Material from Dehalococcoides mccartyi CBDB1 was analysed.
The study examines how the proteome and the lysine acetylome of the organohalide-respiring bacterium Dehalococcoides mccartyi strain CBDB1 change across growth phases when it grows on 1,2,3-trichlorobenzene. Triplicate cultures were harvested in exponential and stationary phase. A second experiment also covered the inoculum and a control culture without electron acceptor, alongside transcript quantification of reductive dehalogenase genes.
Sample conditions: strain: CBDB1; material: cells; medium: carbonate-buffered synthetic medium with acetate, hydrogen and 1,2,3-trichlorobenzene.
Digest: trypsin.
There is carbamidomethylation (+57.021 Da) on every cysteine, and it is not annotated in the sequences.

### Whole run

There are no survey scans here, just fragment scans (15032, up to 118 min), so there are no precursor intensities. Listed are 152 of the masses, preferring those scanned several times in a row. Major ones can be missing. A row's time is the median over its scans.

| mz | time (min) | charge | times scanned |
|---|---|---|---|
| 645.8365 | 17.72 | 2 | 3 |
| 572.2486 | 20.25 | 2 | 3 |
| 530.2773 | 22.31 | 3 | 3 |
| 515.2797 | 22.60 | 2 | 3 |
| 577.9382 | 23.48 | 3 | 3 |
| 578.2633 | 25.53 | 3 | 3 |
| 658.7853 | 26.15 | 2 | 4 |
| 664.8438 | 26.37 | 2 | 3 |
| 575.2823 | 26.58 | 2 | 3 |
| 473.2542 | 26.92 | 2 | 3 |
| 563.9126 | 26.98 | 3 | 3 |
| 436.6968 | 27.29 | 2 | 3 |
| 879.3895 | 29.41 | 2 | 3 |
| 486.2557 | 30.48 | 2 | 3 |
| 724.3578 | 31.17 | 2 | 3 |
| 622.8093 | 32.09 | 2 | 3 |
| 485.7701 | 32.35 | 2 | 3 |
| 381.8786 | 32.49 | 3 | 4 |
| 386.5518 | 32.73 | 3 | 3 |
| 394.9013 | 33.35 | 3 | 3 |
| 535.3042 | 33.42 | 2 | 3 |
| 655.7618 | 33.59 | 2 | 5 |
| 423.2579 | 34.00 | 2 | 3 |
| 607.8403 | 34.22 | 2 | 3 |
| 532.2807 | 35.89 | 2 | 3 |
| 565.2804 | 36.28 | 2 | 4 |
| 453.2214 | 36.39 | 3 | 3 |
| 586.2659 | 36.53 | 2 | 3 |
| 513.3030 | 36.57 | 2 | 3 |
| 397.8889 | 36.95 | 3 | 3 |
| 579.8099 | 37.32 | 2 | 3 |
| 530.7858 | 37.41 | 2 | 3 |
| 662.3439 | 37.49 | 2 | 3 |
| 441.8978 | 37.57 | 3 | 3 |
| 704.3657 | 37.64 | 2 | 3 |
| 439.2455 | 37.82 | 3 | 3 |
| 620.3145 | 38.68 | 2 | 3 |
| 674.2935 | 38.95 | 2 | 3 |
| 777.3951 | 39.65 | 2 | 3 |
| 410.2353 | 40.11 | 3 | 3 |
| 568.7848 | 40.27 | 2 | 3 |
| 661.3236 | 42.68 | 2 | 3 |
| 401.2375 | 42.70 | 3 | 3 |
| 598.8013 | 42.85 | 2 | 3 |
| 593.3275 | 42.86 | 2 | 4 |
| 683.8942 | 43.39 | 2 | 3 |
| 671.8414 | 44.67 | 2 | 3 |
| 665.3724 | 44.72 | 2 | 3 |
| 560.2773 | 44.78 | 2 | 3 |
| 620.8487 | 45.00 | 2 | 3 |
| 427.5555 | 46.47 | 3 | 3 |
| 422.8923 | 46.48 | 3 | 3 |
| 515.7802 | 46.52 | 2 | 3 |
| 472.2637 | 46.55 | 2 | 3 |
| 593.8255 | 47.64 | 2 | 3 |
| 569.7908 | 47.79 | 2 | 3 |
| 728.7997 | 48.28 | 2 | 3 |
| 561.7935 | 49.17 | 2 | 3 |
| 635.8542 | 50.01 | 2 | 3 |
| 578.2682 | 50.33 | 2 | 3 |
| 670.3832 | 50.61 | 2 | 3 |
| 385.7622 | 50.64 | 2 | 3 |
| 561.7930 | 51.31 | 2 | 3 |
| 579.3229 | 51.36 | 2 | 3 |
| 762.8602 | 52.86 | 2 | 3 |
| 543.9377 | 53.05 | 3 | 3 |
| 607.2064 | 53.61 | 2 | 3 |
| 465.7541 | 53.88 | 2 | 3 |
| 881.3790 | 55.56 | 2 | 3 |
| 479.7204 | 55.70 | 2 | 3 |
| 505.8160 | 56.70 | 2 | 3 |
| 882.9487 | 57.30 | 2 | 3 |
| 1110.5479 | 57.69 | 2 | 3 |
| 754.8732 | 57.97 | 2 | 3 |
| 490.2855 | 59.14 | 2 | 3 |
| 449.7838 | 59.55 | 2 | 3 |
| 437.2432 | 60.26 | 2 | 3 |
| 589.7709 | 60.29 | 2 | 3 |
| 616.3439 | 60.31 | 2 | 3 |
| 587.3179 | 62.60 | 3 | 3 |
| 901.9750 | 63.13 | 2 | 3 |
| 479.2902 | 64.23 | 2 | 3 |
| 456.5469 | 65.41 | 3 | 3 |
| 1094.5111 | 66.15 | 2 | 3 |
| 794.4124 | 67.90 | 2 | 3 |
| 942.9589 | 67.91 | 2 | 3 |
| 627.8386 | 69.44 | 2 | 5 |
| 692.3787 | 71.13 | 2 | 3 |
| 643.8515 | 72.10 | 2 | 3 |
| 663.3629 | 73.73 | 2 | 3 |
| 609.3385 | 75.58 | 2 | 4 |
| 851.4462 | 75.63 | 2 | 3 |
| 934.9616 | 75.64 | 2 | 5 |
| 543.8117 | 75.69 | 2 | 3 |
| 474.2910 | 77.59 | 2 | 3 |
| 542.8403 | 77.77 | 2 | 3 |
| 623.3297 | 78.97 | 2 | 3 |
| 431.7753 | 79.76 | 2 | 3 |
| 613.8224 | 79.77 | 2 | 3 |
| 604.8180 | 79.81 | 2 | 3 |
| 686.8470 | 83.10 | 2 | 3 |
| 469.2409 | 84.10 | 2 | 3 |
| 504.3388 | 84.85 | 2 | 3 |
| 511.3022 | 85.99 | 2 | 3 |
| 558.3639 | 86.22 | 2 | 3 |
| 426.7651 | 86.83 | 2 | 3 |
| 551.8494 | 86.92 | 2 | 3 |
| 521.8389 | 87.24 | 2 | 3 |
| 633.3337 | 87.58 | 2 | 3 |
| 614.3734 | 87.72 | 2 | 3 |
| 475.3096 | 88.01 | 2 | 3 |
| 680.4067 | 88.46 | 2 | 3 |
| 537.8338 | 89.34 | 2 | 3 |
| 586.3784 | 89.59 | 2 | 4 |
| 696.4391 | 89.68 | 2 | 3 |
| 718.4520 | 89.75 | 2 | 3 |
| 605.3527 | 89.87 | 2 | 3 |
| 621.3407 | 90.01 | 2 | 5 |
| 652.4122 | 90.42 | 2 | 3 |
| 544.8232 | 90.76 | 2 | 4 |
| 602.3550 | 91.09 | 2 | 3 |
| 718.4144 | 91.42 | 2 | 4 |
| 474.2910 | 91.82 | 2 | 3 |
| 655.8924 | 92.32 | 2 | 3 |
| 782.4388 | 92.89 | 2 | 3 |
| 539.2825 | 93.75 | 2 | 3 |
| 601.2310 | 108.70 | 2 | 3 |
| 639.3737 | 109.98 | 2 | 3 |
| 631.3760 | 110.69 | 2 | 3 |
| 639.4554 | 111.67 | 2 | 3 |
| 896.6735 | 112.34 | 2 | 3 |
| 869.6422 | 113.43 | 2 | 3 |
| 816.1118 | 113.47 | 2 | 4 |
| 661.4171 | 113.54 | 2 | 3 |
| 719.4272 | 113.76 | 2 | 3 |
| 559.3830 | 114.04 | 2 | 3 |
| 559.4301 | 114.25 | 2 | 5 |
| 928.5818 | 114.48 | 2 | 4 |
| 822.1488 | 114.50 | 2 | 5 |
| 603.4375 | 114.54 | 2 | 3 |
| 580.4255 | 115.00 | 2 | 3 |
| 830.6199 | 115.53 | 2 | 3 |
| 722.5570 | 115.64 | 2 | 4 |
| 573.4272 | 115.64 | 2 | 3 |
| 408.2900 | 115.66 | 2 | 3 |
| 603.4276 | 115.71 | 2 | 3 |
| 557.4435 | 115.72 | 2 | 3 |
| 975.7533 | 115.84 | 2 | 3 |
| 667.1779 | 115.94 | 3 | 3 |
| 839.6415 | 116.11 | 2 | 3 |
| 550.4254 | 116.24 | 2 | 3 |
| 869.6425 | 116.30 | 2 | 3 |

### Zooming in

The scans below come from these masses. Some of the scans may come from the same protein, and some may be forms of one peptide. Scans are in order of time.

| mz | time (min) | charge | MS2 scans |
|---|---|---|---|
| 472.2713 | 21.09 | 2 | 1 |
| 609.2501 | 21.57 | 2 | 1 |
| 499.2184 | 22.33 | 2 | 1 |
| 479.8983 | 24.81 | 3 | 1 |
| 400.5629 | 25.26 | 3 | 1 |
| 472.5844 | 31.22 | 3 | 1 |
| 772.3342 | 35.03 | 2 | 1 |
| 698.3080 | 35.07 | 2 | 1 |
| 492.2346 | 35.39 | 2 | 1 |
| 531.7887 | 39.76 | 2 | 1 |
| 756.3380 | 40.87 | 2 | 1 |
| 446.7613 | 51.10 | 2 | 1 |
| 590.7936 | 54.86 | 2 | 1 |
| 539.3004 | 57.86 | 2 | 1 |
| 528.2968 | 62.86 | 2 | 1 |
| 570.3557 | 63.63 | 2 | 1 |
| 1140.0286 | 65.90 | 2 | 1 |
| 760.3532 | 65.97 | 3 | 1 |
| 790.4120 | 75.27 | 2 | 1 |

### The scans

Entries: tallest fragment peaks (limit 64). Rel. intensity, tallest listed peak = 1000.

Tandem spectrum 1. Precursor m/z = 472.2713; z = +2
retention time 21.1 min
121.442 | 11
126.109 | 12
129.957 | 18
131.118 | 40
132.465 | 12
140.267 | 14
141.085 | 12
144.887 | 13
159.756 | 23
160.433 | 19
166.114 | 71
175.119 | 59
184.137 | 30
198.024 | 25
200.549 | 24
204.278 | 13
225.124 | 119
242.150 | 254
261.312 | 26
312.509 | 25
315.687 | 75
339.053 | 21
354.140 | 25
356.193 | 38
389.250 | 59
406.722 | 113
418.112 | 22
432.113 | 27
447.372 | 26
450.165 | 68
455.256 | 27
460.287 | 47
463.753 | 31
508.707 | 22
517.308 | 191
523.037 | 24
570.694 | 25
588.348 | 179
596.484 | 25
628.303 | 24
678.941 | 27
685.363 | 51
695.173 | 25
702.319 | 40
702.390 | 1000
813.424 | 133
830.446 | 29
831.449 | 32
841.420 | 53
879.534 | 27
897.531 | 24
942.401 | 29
Peaks accounted for: y1 (175.119), b2-NH3 (225.124), b2 (242.150), b3 (356.193), y3 (389.250), y8-H2O^2 (406.722), y4 (460.287), parent-NH3^2 (463.753), y5 (517.308), y6 (588.348), y7-NH3 (685.363), y7 (702.390), y8-NH3 (813.424), y8 (830.446)
Assignment: LQNAGATIR, firm, 99%
From: Daunorubicin resistance ABC transporter, ATP-binding protein (cbdbA486, A0A916KLY4)

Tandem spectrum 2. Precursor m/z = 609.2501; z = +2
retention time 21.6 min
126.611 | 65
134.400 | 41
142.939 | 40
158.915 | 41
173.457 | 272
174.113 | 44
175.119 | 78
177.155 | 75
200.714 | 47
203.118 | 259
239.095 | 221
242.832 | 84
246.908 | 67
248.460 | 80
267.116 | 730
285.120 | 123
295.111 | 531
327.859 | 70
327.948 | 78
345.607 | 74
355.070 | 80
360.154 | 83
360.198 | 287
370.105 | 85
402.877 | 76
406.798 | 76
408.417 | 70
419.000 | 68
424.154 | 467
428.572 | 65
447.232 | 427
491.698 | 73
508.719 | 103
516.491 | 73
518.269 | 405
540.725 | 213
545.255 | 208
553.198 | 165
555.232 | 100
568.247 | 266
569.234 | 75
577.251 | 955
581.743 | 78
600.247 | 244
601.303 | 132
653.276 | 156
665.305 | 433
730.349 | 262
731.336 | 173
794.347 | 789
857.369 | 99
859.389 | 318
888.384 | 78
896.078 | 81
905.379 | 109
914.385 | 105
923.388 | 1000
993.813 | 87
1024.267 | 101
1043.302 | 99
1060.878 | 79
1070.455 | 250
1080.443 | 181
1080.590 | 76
Peaks accounted for: y1 (175.119), a2 (267.116), b2 (295.111), b3-CH4SO (360.154), y4 (360.198), b3 (424.154), y5 (447.232), y6 (518.269), b4 (553.198), parent-CH4SO^2 (577.251), parent-H2O^2 (600.247), y7-CH4SO (601.303), y7 (665.305), y8-CH4SO (730.349), y8 (794.347), y9-CH4SO (859.389), y9-H2O (905.379), y9 (923.388), y10 (1070.455)
Assignment: M(+15.99)FEEM(+15.99)ASGGAR, firm, 99%
From: histidine kinase (DA01_08085, A0A0V8LXF6)

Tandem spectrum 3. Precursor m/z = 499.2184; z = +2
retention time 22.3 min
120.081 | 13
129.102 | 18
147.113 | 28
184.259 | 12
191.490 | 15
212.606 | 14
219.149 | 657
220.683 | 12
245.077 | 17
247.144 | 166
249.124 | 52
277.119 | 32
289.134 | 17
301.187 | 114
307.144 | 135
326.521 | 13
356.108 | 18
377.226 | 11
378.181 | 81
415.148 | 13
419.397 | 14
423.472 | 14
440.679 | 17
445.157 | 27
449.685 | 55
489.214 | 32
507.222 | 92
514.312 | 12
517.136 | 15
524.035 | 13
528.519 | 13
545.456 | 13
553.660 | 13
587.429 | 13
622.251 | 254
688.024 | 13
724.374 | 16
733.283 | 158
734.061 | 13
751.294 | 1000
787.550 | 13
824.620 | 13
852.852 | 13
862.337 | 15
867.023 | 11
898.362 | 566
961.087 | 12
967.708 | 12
Peaks accounted for: immonium F (120.081), y1-H2O (129.102), y1 (147.113), a2 (219.149), ED internal (245.077), b2 (247.144), FE-CO internal (249.124), FE internal (277.119), y2-H2O (289.134), y2 (307.144), y3 (378.181), y7-H2O^2 (440.679), EDEA internal (445.157), y7^2 (449.685), y4-H2O (489.214), y4 (507.222), y5 (622.251), y6-H2O (733.283), y6 (751.294), y7 (898.362)
Assignment: VFEDEACK, firm, 99%
From: GMP synthase [glutamine-hydrolyzing] (guaA, Q3ZXH7)

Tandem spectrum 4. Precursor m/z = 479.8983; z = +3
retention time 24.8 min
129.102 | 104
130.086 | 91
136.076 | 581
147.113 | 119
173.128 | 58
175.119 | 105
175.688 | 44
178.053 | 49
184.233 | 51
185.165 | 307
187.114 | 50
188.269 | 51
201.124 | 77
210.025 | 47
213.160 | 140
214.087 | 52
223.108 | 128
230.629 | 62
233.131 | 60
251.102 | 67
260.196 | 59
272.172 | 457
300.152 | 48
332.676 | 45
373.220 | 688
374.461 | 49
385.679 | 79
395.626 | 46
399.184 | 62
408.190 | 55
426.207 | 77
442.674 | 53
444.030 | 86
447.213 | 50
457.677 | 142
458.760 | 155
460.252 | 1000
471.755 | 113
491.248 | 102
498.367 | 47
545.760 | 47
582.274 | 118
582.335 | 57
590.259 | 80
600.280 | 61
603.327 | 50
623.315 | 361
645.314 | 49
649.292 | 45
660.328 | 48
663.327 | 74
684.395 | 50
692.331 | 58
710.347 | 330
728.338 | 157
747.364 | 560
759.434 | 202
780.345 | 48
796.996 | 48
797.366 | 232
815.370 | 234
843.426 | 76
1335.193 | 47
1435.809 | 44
Peaks accounted for: immonium Y (136.076), y1 (175.119), y3^2 (187.114), SY-CO internal (223.108), y4^2 (230.629), a2 (233.131), SY internal (251.102), y3 (373.220), b7-H2O^2 (399.184), b7^2 (408.190), y4 (460.252), b5-H2O (582.274), b5 (600.280), y5 (623.315), y6-H2O (692.331), y6 (710.347), b6 (728.338), b7-H2O (797.366), b7 (815.370)
Assignment: M(+15.99)IHTTQSYSPTR, firm, 98%
From: Uncharacterized protein (cbdbA1417, A0A916KN44)

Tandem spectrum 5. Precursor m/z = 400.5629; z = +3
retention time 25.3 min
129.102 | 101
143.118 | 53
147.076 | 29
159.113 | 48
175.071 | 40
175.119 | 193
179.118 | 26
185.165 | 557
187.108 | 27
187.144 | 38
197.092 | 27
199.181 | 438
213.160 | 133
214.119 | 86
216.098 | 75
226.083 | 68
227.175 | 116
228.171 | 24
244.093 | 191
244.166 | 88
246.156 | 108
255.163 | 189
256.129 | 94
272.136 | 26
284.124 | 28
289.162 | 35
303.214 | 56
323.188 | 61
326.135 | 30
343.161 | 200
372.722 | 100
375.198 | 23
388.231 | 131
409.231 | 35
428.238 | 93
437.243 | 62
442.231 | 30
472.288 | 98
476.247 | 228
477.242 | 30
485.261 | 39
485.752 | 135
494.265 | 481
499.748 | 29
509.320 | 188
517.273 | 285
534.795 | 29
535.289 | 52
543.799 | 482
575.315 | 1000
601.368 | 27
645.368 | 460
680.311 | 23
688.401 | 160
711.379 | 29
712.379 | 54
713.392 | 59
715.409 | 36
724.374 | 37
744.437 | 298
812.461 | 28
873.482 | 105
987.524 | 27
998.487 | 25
Peaks accounted for: y1 (175.119), a2 (185.165), b2 (213.160), VN internal (214.119), NE-CO internal (216.098), NE-H2O internal (226.083), VK internal (228.171), NE internal (244.093), y2-NH3 (272.136), y2 (289.162), y5^2 (323.188), VNE internal (343.161), y6^2 (372.722), y3 (388.231), y7-H2O^2 (428.238), y7^2 (437.243), VNEV internal (442.231), y8-H2O^2 (485.261), y8-NH3^2 (485.752), y8^2 (494.265), y4 (517.273), y9-H2O^2 (534.795), y9-NH3^2 (535.289), y9^2 (543.799), y5 (645.368), y6 (744.437), y7 (873.482), y8 (987.524)
Assignment: IVNEVKEVNR, firm, 99%
From: GMP synthase [glutamine-hydrolyzing] (guaA, Q3ZXH7)

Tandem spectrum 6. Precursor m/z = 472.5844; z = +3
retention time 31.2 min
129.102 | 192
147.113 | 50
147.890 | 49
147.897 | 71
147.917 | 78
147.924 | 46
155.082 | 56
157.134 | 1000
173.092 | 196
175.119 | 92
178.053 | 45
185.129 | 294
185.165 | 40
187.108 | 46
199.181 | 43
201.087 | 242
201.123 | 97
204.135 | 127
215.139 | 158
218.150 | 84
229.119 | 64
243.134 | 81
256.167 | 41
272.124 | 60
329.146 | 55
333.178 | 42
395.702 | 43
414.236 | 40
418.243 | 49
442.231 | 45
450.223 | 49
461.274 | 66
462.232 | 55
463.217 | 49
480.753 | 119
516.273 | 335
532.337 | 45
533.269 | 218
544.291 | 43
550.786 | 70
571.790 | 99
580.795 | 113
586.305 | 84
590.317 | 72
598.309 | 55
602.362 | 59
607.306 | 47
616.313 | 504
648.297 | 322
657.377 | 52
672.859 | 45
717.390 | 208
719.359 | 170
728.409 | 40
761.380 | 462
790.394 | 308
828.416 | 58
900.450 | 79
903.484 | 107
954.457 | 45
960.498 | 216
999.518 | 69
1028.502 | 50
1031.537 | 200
Peaks accounted for: y1-H2O (129.102), y1 (147.113), a2 (157.134), AE-CO internal (173.092), b2 (185.129), y2-NH3 (187.108), AE internal (201.087), y2 (204.135), b3 (256.167), AEA internal (272.124), AEAG internal (329.146), y3 (333.178), y7^2 (395.702), y4 (461.274), y9^2 (480.753), y10^2 (516.273), y11-H2O^2 (571.790), y11^2 (580.795), y5 (590.317), y12-H2O^2 (607.306), y12^2 (616.313), y13^2 (672.859), y6 (719.359), y7 (790.394), y8 (903.484), y9 (960.498), y10 (1031.537)
Assignment: ALAEAGLAEEKEGK, firm, 99%
From: Conserved domain protein (cbdbA1670, A0A916KNY6)

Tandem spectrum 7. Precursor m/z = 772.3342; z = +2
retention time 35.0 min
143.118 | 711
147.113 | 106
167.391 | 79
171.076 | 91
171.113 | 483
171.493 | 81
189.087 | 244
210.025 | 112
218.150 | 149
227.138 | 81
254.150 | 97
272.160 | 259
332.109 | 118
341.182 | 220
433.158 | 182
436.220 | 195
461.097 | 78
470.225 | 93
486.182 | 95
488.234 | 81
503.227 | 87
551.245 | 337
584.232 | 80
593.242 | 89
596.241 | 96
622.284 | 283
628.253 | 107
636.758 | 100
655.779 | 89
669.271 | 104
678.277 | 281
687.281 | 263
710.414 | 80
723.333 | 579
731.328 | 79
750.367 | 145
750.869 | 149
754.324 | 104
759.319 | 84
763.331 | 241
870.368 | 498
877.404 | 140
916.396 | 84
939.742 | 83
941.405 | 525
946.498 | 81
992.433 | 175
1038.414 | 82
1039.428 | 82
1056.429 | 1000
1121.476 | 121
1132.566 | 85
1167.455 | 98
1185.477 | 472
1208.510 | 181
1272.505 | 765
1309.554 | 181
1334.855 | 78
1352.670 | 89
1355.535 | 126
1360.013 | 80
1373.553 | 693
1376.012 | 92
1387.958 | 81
Peaks accounted for: a2 (143.118), y1 (147.113), TS-H2O internal (171.076), b2 (171.113), TS internal (189.087), y2 (218.150), b3-H2O (254.150), b3 (272.160), SED internal (332.109), b4-H2O (341.182), TSED internal (433.158), y3 (436.220), b5-H2O (470.225), b5 (488.234), y4 (551.245), y10-H2O^2 (584.232), y10^2 (593.242), y5 (622.284), y11^2 (636.758), y12-H2O^2 (678.277), y12^2 (687.281), y6 (723.333), parent-H2O^2 (763.331), y7 (870.368), y8-CH4SO (877.404), y8 (941.405), y9-CH4SO (992.433), y9-H2O (1038.414), y9 (1056.429), y10-CH4SO (1121.476), y10-H2O (1167.455), y10 (1185.477), y11-CH4SO (1208.510), y11 (1272.505), y12-CH4SO (1309.554), y12-H2O (1355.535), y12 (1373.553)
Assignment: AVTSEDAM(+15.99)TADW(+31.99)AK, good, 90%
From: GMP synthase [glutamine-hydrolyzing] (guaA, Q3ZXH7)

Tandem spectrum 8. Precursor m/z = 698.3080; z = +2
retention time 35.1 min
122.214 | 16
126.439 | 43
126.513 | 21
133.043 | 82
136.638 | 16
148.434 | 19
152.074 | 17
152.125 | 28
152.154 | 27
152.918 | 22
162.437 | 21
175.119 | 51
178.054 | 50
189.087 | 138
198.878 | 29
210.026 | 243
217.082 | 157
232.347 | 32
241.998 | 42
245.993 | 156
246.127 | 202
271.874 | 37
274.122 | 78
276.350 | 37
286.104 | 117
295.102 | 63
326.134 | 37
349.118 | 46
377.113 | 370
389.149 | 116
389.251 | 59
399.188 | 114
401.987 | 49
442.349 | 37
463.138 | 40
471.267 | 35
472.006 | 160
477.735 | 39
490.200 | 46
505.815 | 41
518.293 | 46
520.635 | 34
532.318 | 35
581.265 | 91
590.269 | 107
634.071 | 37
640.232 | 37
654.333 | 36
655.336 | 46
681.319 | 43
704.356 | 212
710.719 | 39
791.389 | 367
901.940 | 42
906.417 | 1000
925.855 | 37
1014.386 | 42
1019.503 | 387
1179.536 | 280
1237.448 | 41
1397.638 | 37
Peaks accounted for: immonium C(cam) (133.043), y1 (175.119), a2 (189.087), b2 (217.082), CI-CO internal (246.127), CI internal (274.122), a3 (349.118), b3 (377.113), CID internal (389.149), y3 (389.251), b4 (490.200), y4 (518.293), y10-H2O^2 (581.265), y10^2 (590.269), y6 (704.356), y7 (791.389), y8 (906.417), y9 (1019.503), y10 (1179.536)
Assignment: SECIDSGEETLR, firm, 99%
From: GMP synthase [glutamine-hydrolyzing] (guaA, Q3ZXH7)

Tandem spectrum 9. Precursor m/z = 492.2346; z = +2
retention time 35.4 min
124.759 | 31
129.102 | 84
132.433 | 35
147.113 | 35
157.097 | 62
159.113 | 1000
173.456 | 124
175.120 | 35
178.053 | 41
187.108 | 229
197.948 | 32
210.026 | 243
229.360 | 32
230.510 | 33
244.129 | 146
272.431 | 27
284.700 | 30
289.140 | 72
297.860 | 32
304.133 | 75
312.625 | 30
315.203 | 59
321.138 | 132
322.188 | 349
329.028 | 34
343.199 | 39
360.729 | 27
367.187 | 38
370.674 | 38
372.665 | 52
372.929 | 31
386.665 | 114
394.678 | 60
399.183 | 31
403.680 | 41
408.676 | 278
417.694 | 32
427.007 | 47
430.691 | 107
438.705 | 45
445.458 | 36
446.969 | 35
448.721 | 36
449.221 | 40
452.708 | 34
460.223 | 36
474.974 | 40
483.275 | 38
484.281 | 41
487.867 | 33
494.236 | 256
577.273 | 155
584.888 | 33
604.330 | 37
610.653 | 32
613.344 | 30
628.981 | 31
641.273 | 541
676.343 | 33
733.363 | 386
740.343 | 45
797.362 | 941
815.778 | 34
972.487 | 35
Peaks accounted for: VG-CO internal (129.102), VG internal (157.097), a2 (159.113), y1 (175.120), b2 (187.108), b3 (244.129), y5-CH4SO^2 (289.140), GVM(+15.99) internal (304.133), y5-NH3^2 (312.625), a4 (315.203), y5^2 (321.138), y2 (322.188), b4 (343.199), y7-CH4SO^2 (367.187), y6^2 (370.674), y7^2 (399.183), y8^2 (448.721), y8^2 M+1 (449.221), y4 (494.236), y5-CH4SO (577.273), y5 (641.273), y6-CH4SO (676.343), y7-CH4SO (733.363), y6 (740.343), y7 (797.362)
Assignment: SVGVM(+15.99)GDFR, firm, 99%
From: GMP synthase [glutamine-hydrolyzing] (guaA, Q3ZXH7)

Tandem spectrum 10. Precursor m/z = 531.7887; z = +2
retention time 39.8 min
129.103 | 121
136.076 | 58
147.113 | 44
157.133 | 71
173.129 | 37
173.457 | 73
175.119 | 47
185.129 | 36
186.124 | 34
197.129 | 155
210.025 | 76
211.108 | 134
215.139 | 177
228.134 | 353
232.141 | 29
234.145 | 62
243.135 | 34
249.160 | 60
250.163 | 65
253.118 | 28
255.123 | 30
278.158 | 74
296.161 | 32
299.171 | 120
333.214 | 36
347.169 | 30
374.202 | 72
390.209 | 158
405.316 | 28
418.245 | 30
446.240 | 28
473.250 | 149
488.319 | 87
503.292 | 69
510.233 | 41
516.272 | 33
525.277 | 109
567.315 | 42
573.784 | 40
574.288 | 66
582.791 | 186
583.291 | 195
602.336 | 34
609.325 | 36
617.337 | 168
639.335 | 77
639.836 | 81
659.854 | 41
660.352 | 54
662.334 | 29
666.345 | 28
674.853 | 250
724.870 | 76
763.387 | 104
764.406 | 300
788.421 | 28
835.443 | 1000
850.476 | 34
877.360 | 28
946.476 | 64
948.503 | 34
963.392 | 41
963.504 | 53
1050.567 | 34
Peaks accounted for: y1 (175.119), b2-NH3 (211.108), b2 (228.134), b3 (299.171), QAF internal (347.169), y3 (390.209), a4 (418.245), b4 (446.240), y8-H2O^2 (473.250), y4 (503.292), y5 (617.337), y6 (764.406), y7 (835.443), y8-NH3 (946.476), y8 (963.504)
Assignment: VQAFNISQR, firm, 99%
From: Daunorubicin resistance ABC transporter, ATP-binding protein (cbdbA486, A0A916KLY4)

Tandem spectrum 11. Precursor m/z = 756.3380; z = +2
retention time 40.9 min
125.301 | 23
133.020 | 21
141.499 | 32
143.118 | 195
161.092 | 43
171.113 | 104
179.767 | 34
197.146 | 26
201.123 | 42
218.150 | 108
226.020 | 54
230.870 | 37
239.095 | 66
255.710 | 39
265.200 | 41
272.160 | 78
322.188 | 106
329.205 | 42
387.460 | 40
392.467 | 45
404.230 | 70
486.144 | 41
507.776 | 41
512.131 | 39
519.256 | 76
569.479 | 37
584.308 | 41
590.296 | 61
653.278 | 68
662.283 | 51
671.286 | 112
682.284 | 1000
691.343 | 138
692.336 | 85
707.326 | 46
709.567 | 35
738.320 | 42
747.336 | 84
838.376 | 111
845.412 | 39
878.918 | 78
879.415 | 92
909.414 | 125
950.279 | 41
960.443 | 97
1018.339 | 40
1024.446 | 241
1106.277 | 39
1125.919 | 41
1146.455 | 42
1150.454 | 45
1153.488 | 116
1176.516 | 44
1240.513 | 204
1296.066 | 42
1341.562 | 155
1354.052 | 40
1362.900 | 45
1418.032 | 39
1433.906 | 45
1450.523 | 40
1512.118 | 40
Relative to scan 7, the neutral mass is about 31.99 Da lighter. Shared peaks include scan 7's b2, b3 and y2. Moved by the same mass: scan 7's y3 to 404.230, y4 to 519.256, y5 to 590.296, y6 to 691.343, y7 to 838.376.
Peaks accounted for: a2 (143.118), b2 (171.113), y2-NH3 (201.123), y2 (218.150), b3 (272.160), y3 (404.230), y4 (519.256), y5 (590.296), y12-H2O^2 (662.283), y12^2 (671.286), y6 (691.343), parent-H2O^2 (747.336), y7 (838.376), y8-CH4SO (845.412), y8 (909.414), y9-CH4SO (960.443), y9 (1024.446), y10 (1153.488), y11-CH4SO (1176.516), y11 (1240.513), y12 (1341.562)
Assignment: AVTSEDAM(+15.99)TADWAK, firm, 99%
From: GMP synthase [glutamine-hydrolyzing] (guaA, Q3ZXH7)

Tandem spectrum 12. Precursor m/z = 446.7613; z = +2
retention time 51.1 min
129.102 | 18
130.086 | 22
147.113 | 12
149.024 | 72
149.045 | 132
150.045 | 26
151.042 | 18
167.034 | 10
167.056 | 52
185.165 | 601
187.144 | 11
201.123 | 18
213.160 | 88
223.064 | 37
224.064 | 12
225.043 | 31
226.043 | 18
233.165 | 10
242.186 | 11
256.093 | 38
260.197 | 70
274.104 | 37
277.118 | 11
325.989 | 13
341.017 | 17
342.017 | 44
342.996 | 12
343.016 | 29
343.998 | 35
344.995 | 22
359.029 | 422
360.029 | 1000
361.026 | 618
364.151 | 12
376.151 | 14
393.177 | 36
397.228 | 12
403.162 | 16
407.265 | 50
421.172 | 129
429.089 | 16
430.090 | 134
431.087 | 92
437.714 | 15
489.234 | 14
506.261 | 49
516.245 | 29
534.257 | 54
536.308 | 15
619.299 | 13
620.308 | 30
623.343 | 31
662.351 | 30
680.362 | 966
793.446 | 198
Peaks accounted for: y1-H2O (129.102), y1-NH3 (130.086), y1 (147.113), a2 (185.165), b2 (213.160), a3 (242.186), GSE-H2O internal (256.093), y2 (260.197), GSE internal (274.104), SEF internal (364.151), y7^2 (397.228), y3 (407.265), GSEF internal (421.172), y4 (536.308), y5 (623.343), y6-H2O (662.351), y6 (680.362), y7 (793.446)
Assignment: VIGSEFIK, firm, 99%
From: GMP synthase [glutamine-hydrolyzing] (guaA, Q3ZXH7)

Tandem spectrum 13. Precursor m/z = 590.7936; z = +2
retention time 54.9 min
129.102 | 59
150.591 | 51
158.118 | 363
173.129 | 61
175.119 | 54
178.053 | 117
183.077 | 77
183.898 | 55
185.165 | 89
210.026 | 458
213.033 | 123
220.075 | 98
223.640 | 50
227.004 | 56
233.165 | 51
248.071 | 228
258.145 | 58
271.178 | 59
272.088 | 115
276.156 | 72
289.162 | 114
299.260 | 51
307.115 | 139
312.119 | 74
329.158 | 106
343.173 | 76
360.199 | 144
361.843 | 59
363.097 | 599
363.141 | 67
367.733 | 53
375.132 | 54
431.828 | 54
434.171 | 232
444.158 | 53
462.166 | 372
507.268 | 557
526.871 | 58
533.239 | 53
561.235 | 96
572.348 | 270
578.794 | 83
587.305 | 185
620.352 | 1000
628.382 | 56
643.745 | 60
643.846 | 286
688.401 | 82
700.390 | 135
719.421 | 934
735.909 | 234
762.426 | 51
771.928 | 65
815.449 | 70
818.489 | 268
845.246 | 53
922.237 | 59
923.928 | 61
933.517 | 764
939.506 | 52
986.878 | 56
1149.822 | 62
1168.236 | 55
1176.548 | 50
Peaks accounted for: y1 (175.119), a2 (220.075), b2 (248.071), y3 (289.162), y4-NH3 (343.173), y4 (360.199), b3 (363.097), CDV internal (375.132), a4 (434.171), b4-H2O (444.158), b4 (462.166), y5 (507.268), a5 (533.239), b5 (561.235), y6 (620.352), y7 (719.421), y8 (818.489), y9 (933.517)
Assignment: SCDVVIFAGGR, firm, 99%
From: Conserved domain protein (cbdbA632, A0A916KM42)

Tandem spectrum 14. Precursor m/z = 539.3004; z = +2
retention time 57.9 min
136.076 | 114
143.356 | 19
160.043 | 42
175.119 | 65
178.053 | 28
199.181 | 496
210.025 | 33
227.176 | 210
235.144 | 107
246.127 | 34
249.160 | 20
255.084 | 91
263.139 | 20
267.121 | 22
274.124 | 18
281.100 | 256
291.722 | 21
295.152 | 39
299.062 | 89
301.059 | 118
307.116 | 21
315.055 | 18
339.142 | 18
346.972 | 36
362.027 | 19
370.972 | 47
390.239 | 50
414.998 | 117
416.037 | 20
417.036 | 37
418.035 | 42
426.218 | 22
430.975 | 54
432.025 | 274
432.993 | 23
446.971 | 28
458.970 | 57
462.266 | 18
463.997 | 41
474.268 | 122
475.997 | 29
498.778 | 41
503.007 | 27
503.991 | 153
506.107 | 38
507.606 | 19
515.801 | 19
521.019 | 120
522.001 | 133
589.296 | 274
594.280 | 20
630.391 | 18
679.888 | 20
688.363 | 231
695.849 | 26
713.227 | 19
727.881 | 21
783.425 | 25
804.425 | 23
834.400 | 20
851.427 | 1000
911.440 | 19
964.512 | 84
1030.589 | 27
Peaks accounted for: immonium Y (136.076), y1 (175.119), a2 (199.181), b2 (227.176), YV-CO internal (235.144), YV internal (263.139), y5^2 (295.152), b3 (390.239), y7^2 (426.218), y4 (474.268), y5 (589.296), y6 (688.363), y7-NH3 (834.400), y7 (851.427), y8 (964.512)
Assignment: IIYVDAIDR, firm, 99%
From: GMP synthase [glutamine-hydrolyzing] (guaA, Q3ZXH7)

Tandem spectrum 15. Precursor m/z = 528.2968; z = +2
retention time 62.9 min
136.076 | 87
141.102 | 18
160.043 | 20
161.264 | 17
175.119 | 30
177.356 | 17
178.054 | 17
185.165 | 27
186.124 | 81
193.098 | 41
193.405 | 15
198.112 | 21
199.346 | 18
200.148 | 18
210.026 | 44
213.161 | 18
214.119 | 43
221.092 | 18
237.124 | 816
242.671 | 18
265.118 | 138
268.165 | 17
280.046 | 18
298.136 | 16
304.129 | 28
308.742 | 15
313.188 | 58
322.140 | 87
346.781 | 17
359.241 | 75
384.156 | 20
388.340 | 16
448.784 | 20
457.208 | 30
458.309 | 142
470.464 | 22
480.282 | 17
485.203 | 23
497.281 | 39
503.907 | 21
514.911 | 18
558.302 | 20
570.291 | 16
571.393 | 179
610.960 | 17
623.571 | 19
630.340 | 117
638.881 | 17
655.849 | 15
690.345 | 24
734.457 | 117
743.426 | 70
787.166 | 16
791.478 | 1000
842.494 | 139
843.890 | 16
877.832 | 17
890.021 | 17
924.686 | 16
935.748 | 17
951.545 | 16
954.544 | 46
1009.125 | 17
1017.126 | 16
Peaks accounted for: immonium Y (136.076), y1 (175.119), LV-CO internal (185.165), YG-CO internal (193.098), LV internal (213.161), YG internal (221.092), a2 (237.124), b2 (265.118), b3-H2O (304.129), b3 (322.140), y3 (359.241), YGY internal (384.156), a4 (457.208), y4 (458.309), b4 (485.203), y5 (571.393), y6 (734.457), y7 (791.478), y8 (954.544)
Assignment: TYGYLVAIR, firm, 99%
From: GMP synthase [glutamine-hydrolyzing] (guaA, Q3ZXH7)

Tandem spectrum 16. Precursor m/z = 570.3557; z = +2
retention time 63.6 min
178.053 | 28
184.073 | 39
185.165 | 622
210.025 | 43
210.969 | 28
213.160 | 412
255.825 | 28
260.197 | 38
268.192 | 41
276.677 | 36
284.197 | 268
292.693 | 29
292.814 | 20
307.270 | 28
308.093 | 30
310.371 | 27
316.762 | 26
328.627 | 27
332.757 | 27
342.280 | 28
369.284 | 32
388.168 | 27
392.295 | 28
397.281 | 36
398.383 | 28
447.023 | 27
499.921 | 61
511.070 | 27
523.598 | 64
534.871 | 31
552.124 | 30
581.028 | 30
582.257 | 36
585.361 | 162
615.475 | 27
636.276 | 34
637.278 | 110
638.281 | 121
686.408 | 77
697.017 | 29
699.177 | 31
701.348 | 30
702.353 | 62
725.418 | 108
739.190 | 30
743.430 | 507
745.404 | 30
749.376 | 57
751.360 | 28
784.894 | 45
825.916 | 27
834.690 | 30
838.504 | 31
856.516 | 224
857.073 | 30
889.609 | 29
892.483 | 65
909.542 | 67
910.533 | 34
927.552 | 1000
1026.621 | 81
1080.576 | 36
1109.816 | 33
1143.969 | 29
Peaks accounted for: a2 (185.165), b2 (213.160), y2 (260.197), b3 (284.197), a4 (369.284), b4 (397.281), y5 (585.361), y6 (686.408), y7-H2O (725.418), y7 (743.430), y8-H2O (838.504), y8 (856.516), y9-H2O (909.542), y9-NH3 (910.533), y9 (927.552), y10 (1026.621)
Assignment: IVALGTPVELK, firm, 99%
From: Daunorubicin resistance ABC transporter, ATP-binding protein (cbdbA486, A0A916KLY4)

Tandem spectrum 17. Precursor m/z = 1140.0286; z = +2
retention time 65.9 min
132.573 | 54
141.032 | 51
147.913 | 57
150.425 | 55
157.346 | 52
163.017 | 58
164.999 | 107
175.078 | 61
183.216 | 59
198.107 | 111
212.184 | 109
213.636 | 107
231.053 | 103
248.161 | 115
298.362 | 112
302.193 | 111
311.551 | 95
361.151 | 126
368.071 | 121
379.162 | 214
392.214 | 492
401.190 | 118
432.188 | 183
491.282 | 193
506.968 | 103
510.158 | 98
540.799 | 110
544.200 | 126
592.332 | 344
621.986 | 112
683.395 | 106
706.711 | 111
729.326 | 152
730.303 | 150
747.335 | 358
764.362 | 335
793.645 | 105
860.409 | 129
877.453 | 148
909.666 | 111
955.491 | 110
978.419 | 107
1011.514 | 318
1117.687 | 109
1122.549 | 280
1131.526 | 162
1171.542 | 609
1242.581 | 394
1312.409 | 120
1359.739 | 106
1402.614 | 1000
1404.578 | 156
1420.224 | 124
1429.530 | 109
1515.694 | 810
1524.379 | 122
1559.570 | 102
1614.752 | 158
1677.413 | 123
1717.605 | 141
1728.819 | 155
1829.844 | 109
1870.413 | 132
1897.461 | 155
Peaks accounted for: y2 (248.161), b3-H2O (361.151), b3 (379.162), y4 (392.214), b4-H2O (432.188), y5 (491.282), y6 (592.332), b7-NH3 (747.335), b7 (764.362), b8-NH3 (860.409), b8 (877.453), y10 (1011.514), parent-NH3^2 (1131.526), y11 (1171.542), y12 (1242.581), y13 (1402.614), y14 (1515.694), y15 (1614.752), y16 (1728.819), y17 (1829.844)
Assignment: YNTATNVICACGNTFTVGSTK, firm, 99%
From: Large ribosomal subunit protein bL31 (rpmE, Q3ZYN3)

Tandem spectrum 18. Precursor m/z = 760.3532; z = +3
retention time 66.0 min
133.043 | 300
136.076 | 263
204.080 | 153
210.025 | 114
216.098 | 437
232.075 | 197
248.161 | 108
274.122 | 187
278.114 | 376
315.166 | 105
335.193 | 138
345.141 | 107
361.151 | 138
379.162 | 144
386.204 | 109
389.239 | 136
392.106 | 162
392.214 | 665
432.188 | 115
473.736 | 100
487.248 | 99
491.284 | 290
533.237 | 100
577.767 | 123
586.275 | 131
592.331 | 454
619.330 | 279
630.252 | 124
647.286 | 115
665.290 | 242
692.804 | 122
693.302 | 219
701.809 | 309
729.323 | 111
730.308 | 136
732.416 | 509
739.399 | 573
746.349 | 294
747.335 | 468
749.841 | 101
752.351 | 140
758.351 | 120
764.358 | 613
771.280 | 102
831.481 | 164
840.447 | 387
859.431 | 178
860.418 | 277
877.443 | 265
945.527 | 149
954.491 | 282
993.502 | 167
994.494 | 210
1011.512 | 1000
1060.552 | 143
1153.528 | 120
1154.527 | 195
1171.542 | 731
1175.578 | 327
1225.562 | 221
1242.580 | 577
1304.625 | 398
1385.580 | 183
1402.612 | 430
The same neutral mass as scan 17, in a different charge state and at about the same time. Recurring here: scan 17's y2, y4, y5, y6, y10, y11, y12 and y13.
Peaks accounted for: immonium C(cam) (133.043), immonium Y (136.076), CA-CO internal (204.080), CA internal (232.075), y2 (248.161), IC internal (274.122), b2 (278.114), TNV internal (315.166), y3 (335.193), b3-H2O (361.151), b3 (379.162), ATNV internal (386.204), CAC internal (392.106), y4 (392.214), b4-H2O (432.188), y5 (491.284), b5-H2O (533.237), y11-NH3^2 (577.767), y11^2 (586.275), y6 (592.331), b6 (665.290), y13-H2O^2 (692.804), y13-NH3^2 (693.302), y13^2 (701.809), y7 (739.399), b7-H2O (746.349), b7-NH3 (747.335), y14-NH3^2 (749.841), y14^2 (758.351), b7 (764.358), y8 (840.447), b8-H2O (859.431), b8-NH3 (860.418), b8 (877.443), y9 (954.491), y10-H2O (993.502), y10-NH3 (994.494), y10 (1011.512), y11-H2O (1153.528), y11 (1171.542), y12-NH3 (1225.562), y12 (1242.580), y13-NH3 (1385.580), y13 (1402.612)
Assignment: YNTATNVICACGNTFTVGSTK, firm, 99%
From: Large ribosomal subunit protein bL31 (rpmE, Q3ZYN3)
Another precursor seems to contribute: TNEDDNVLTELEK (2+, m/z 760.36): b2 (216.098), b3 (345.141), y3 (389.239), y5 (619.330), y6 (732.416), y7 (831.481), y8 (945.527), y9 (1060.552), y10 (1175.578), y11 (1304.625)

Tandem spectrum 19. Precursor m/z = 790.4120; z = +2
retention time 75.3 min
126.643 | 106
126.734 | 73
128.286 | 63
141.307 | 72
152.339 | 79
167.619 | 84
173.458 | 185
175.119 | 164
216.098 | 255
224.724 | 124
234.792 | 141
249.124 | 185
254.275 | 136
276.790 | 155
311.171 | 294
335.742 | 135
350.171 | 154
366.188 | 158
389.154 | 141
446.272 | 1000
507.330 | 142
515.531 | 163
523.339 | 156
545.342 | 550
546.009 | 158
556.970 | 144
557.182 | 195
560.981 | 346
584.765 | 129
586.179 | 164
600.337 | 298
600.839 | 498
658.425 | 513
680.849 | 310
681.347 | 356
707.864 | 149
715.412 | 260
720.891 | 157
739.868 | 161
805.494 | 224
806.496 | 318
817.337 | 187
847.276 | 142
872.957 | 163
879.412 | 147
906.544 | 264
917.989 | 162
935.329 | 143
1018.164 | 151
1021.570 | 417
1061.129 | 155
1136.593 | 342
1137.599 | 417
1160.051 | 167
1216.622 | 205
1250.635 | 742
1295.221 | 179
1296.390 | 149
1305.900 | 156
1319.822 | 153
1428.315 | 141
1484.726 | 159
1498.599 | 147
Peaks accounted for: y1 (175.119), b3-H2O (311.171), y4 (446.272), y5 (545.342), y6 (658.425), y12-H2O^2 (680.849), y12-H2O^2 M+1 (681.347), y7 (805.494), y7 M+1 (806.496), y8 (906.544), y9 (1021.570), y10 (1136.593), y10 M+1 (1137.599), y11 (1250.635)
Assignment: ISQNDDTFLVSIAR isolated at M+1, firm, 99%
From: histidine kinase (DA01_08085, A0A0V8LXF6)

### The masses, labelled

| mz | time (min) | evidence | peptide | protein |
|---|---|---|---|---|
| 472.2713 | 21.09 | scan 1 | LQNAGATIR | cbdbA486 |
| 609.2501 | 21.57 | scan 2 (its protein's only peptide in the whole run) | M(+15.99)FEEM(+15.99)ASGGAR | histidine kinase (A0A0V8LXF6) (rests on one peptide) |
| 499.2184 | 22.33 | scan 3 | VFEDEACK | guaA |
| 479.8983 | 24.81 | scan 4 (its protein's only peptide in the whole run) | M(+15.99)IHTTQSYSPTR | Uncharacterized protein (A0A916KN44) (rests on one peptide) |
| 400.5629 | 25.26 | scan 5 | IVNEVKEVNR | guaA |
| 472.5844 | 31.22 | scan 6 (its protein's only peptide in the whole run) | ALAEAGLAEEKEGK | Conserved domain protein (A0A916KNY6) (rests on one peptide) |
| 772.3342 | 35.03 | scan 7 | AVTSEDAM(+15.99)TADW(+31.99)AK | guaA |
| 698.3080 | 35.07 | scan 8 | SECIDSGEETLR | guaA |
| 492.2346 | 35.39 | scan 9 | SVGVM(+15.99)GDFR | guaA |
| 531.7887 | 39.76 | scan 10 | VQAFNISQR | cbdbA486 |
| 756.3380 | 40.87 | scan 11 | AVTSEDAM(+15.99)TADWAK | guaA |
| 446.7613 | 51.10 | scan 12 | VIGSEFIK | guaA |
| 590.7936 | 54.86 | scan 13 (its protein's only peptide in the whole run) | SCDVVIFAGGR | cbdbA632 (rests on one peptide) |
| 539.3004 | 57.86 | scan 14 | IIYVDAIDR | guaA |
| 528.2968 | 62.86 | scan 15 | TYGYLVAIR | guaA |
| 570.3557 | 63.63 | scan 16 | IVALGTPVELK | cbdbA486 |
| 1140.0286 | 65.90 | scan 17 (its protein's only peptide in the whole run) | YNTATNVICACGNTFTVGSTK | rpmE (rests on one peptide) |
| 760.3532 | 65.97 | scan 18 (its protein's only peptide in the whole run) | YNTATNVICACGNTFTVGSTK | rpmE (rests on one peptide) |
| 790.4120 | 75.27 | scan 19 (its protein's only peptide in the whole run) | ISQNDDTFLVSIAR isolated at M+1 | histidine kinase (A0A0V8LXF6) (rests on one peptide) |

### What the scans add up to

- Scans 1, 10 and 16: 3 peptides of Daunorubicin resistance ABC transporter, ATP-binding protein (cbdbA486, A0A916KLY4). These scans cover residues 221-231, 242-250 and 285-293 of its 316 residues.
- Scans 2 and 19: 2 peptides of histidine kinase (DA01_08085, A0A0V8LXF6). These scans cover residues 67-77 and 101-114 of its 501 residues.
- Scans 3, 5, 7, 8, 9, 11, 12, 14 and 15: 8 peptides of GMP synthase [glutamine-hydrolyzing] (guaA, Q3ZXH7). These scans cover residues 12-23, 293-301, 318-333, 464-495 and 508-517 of its 533 residues.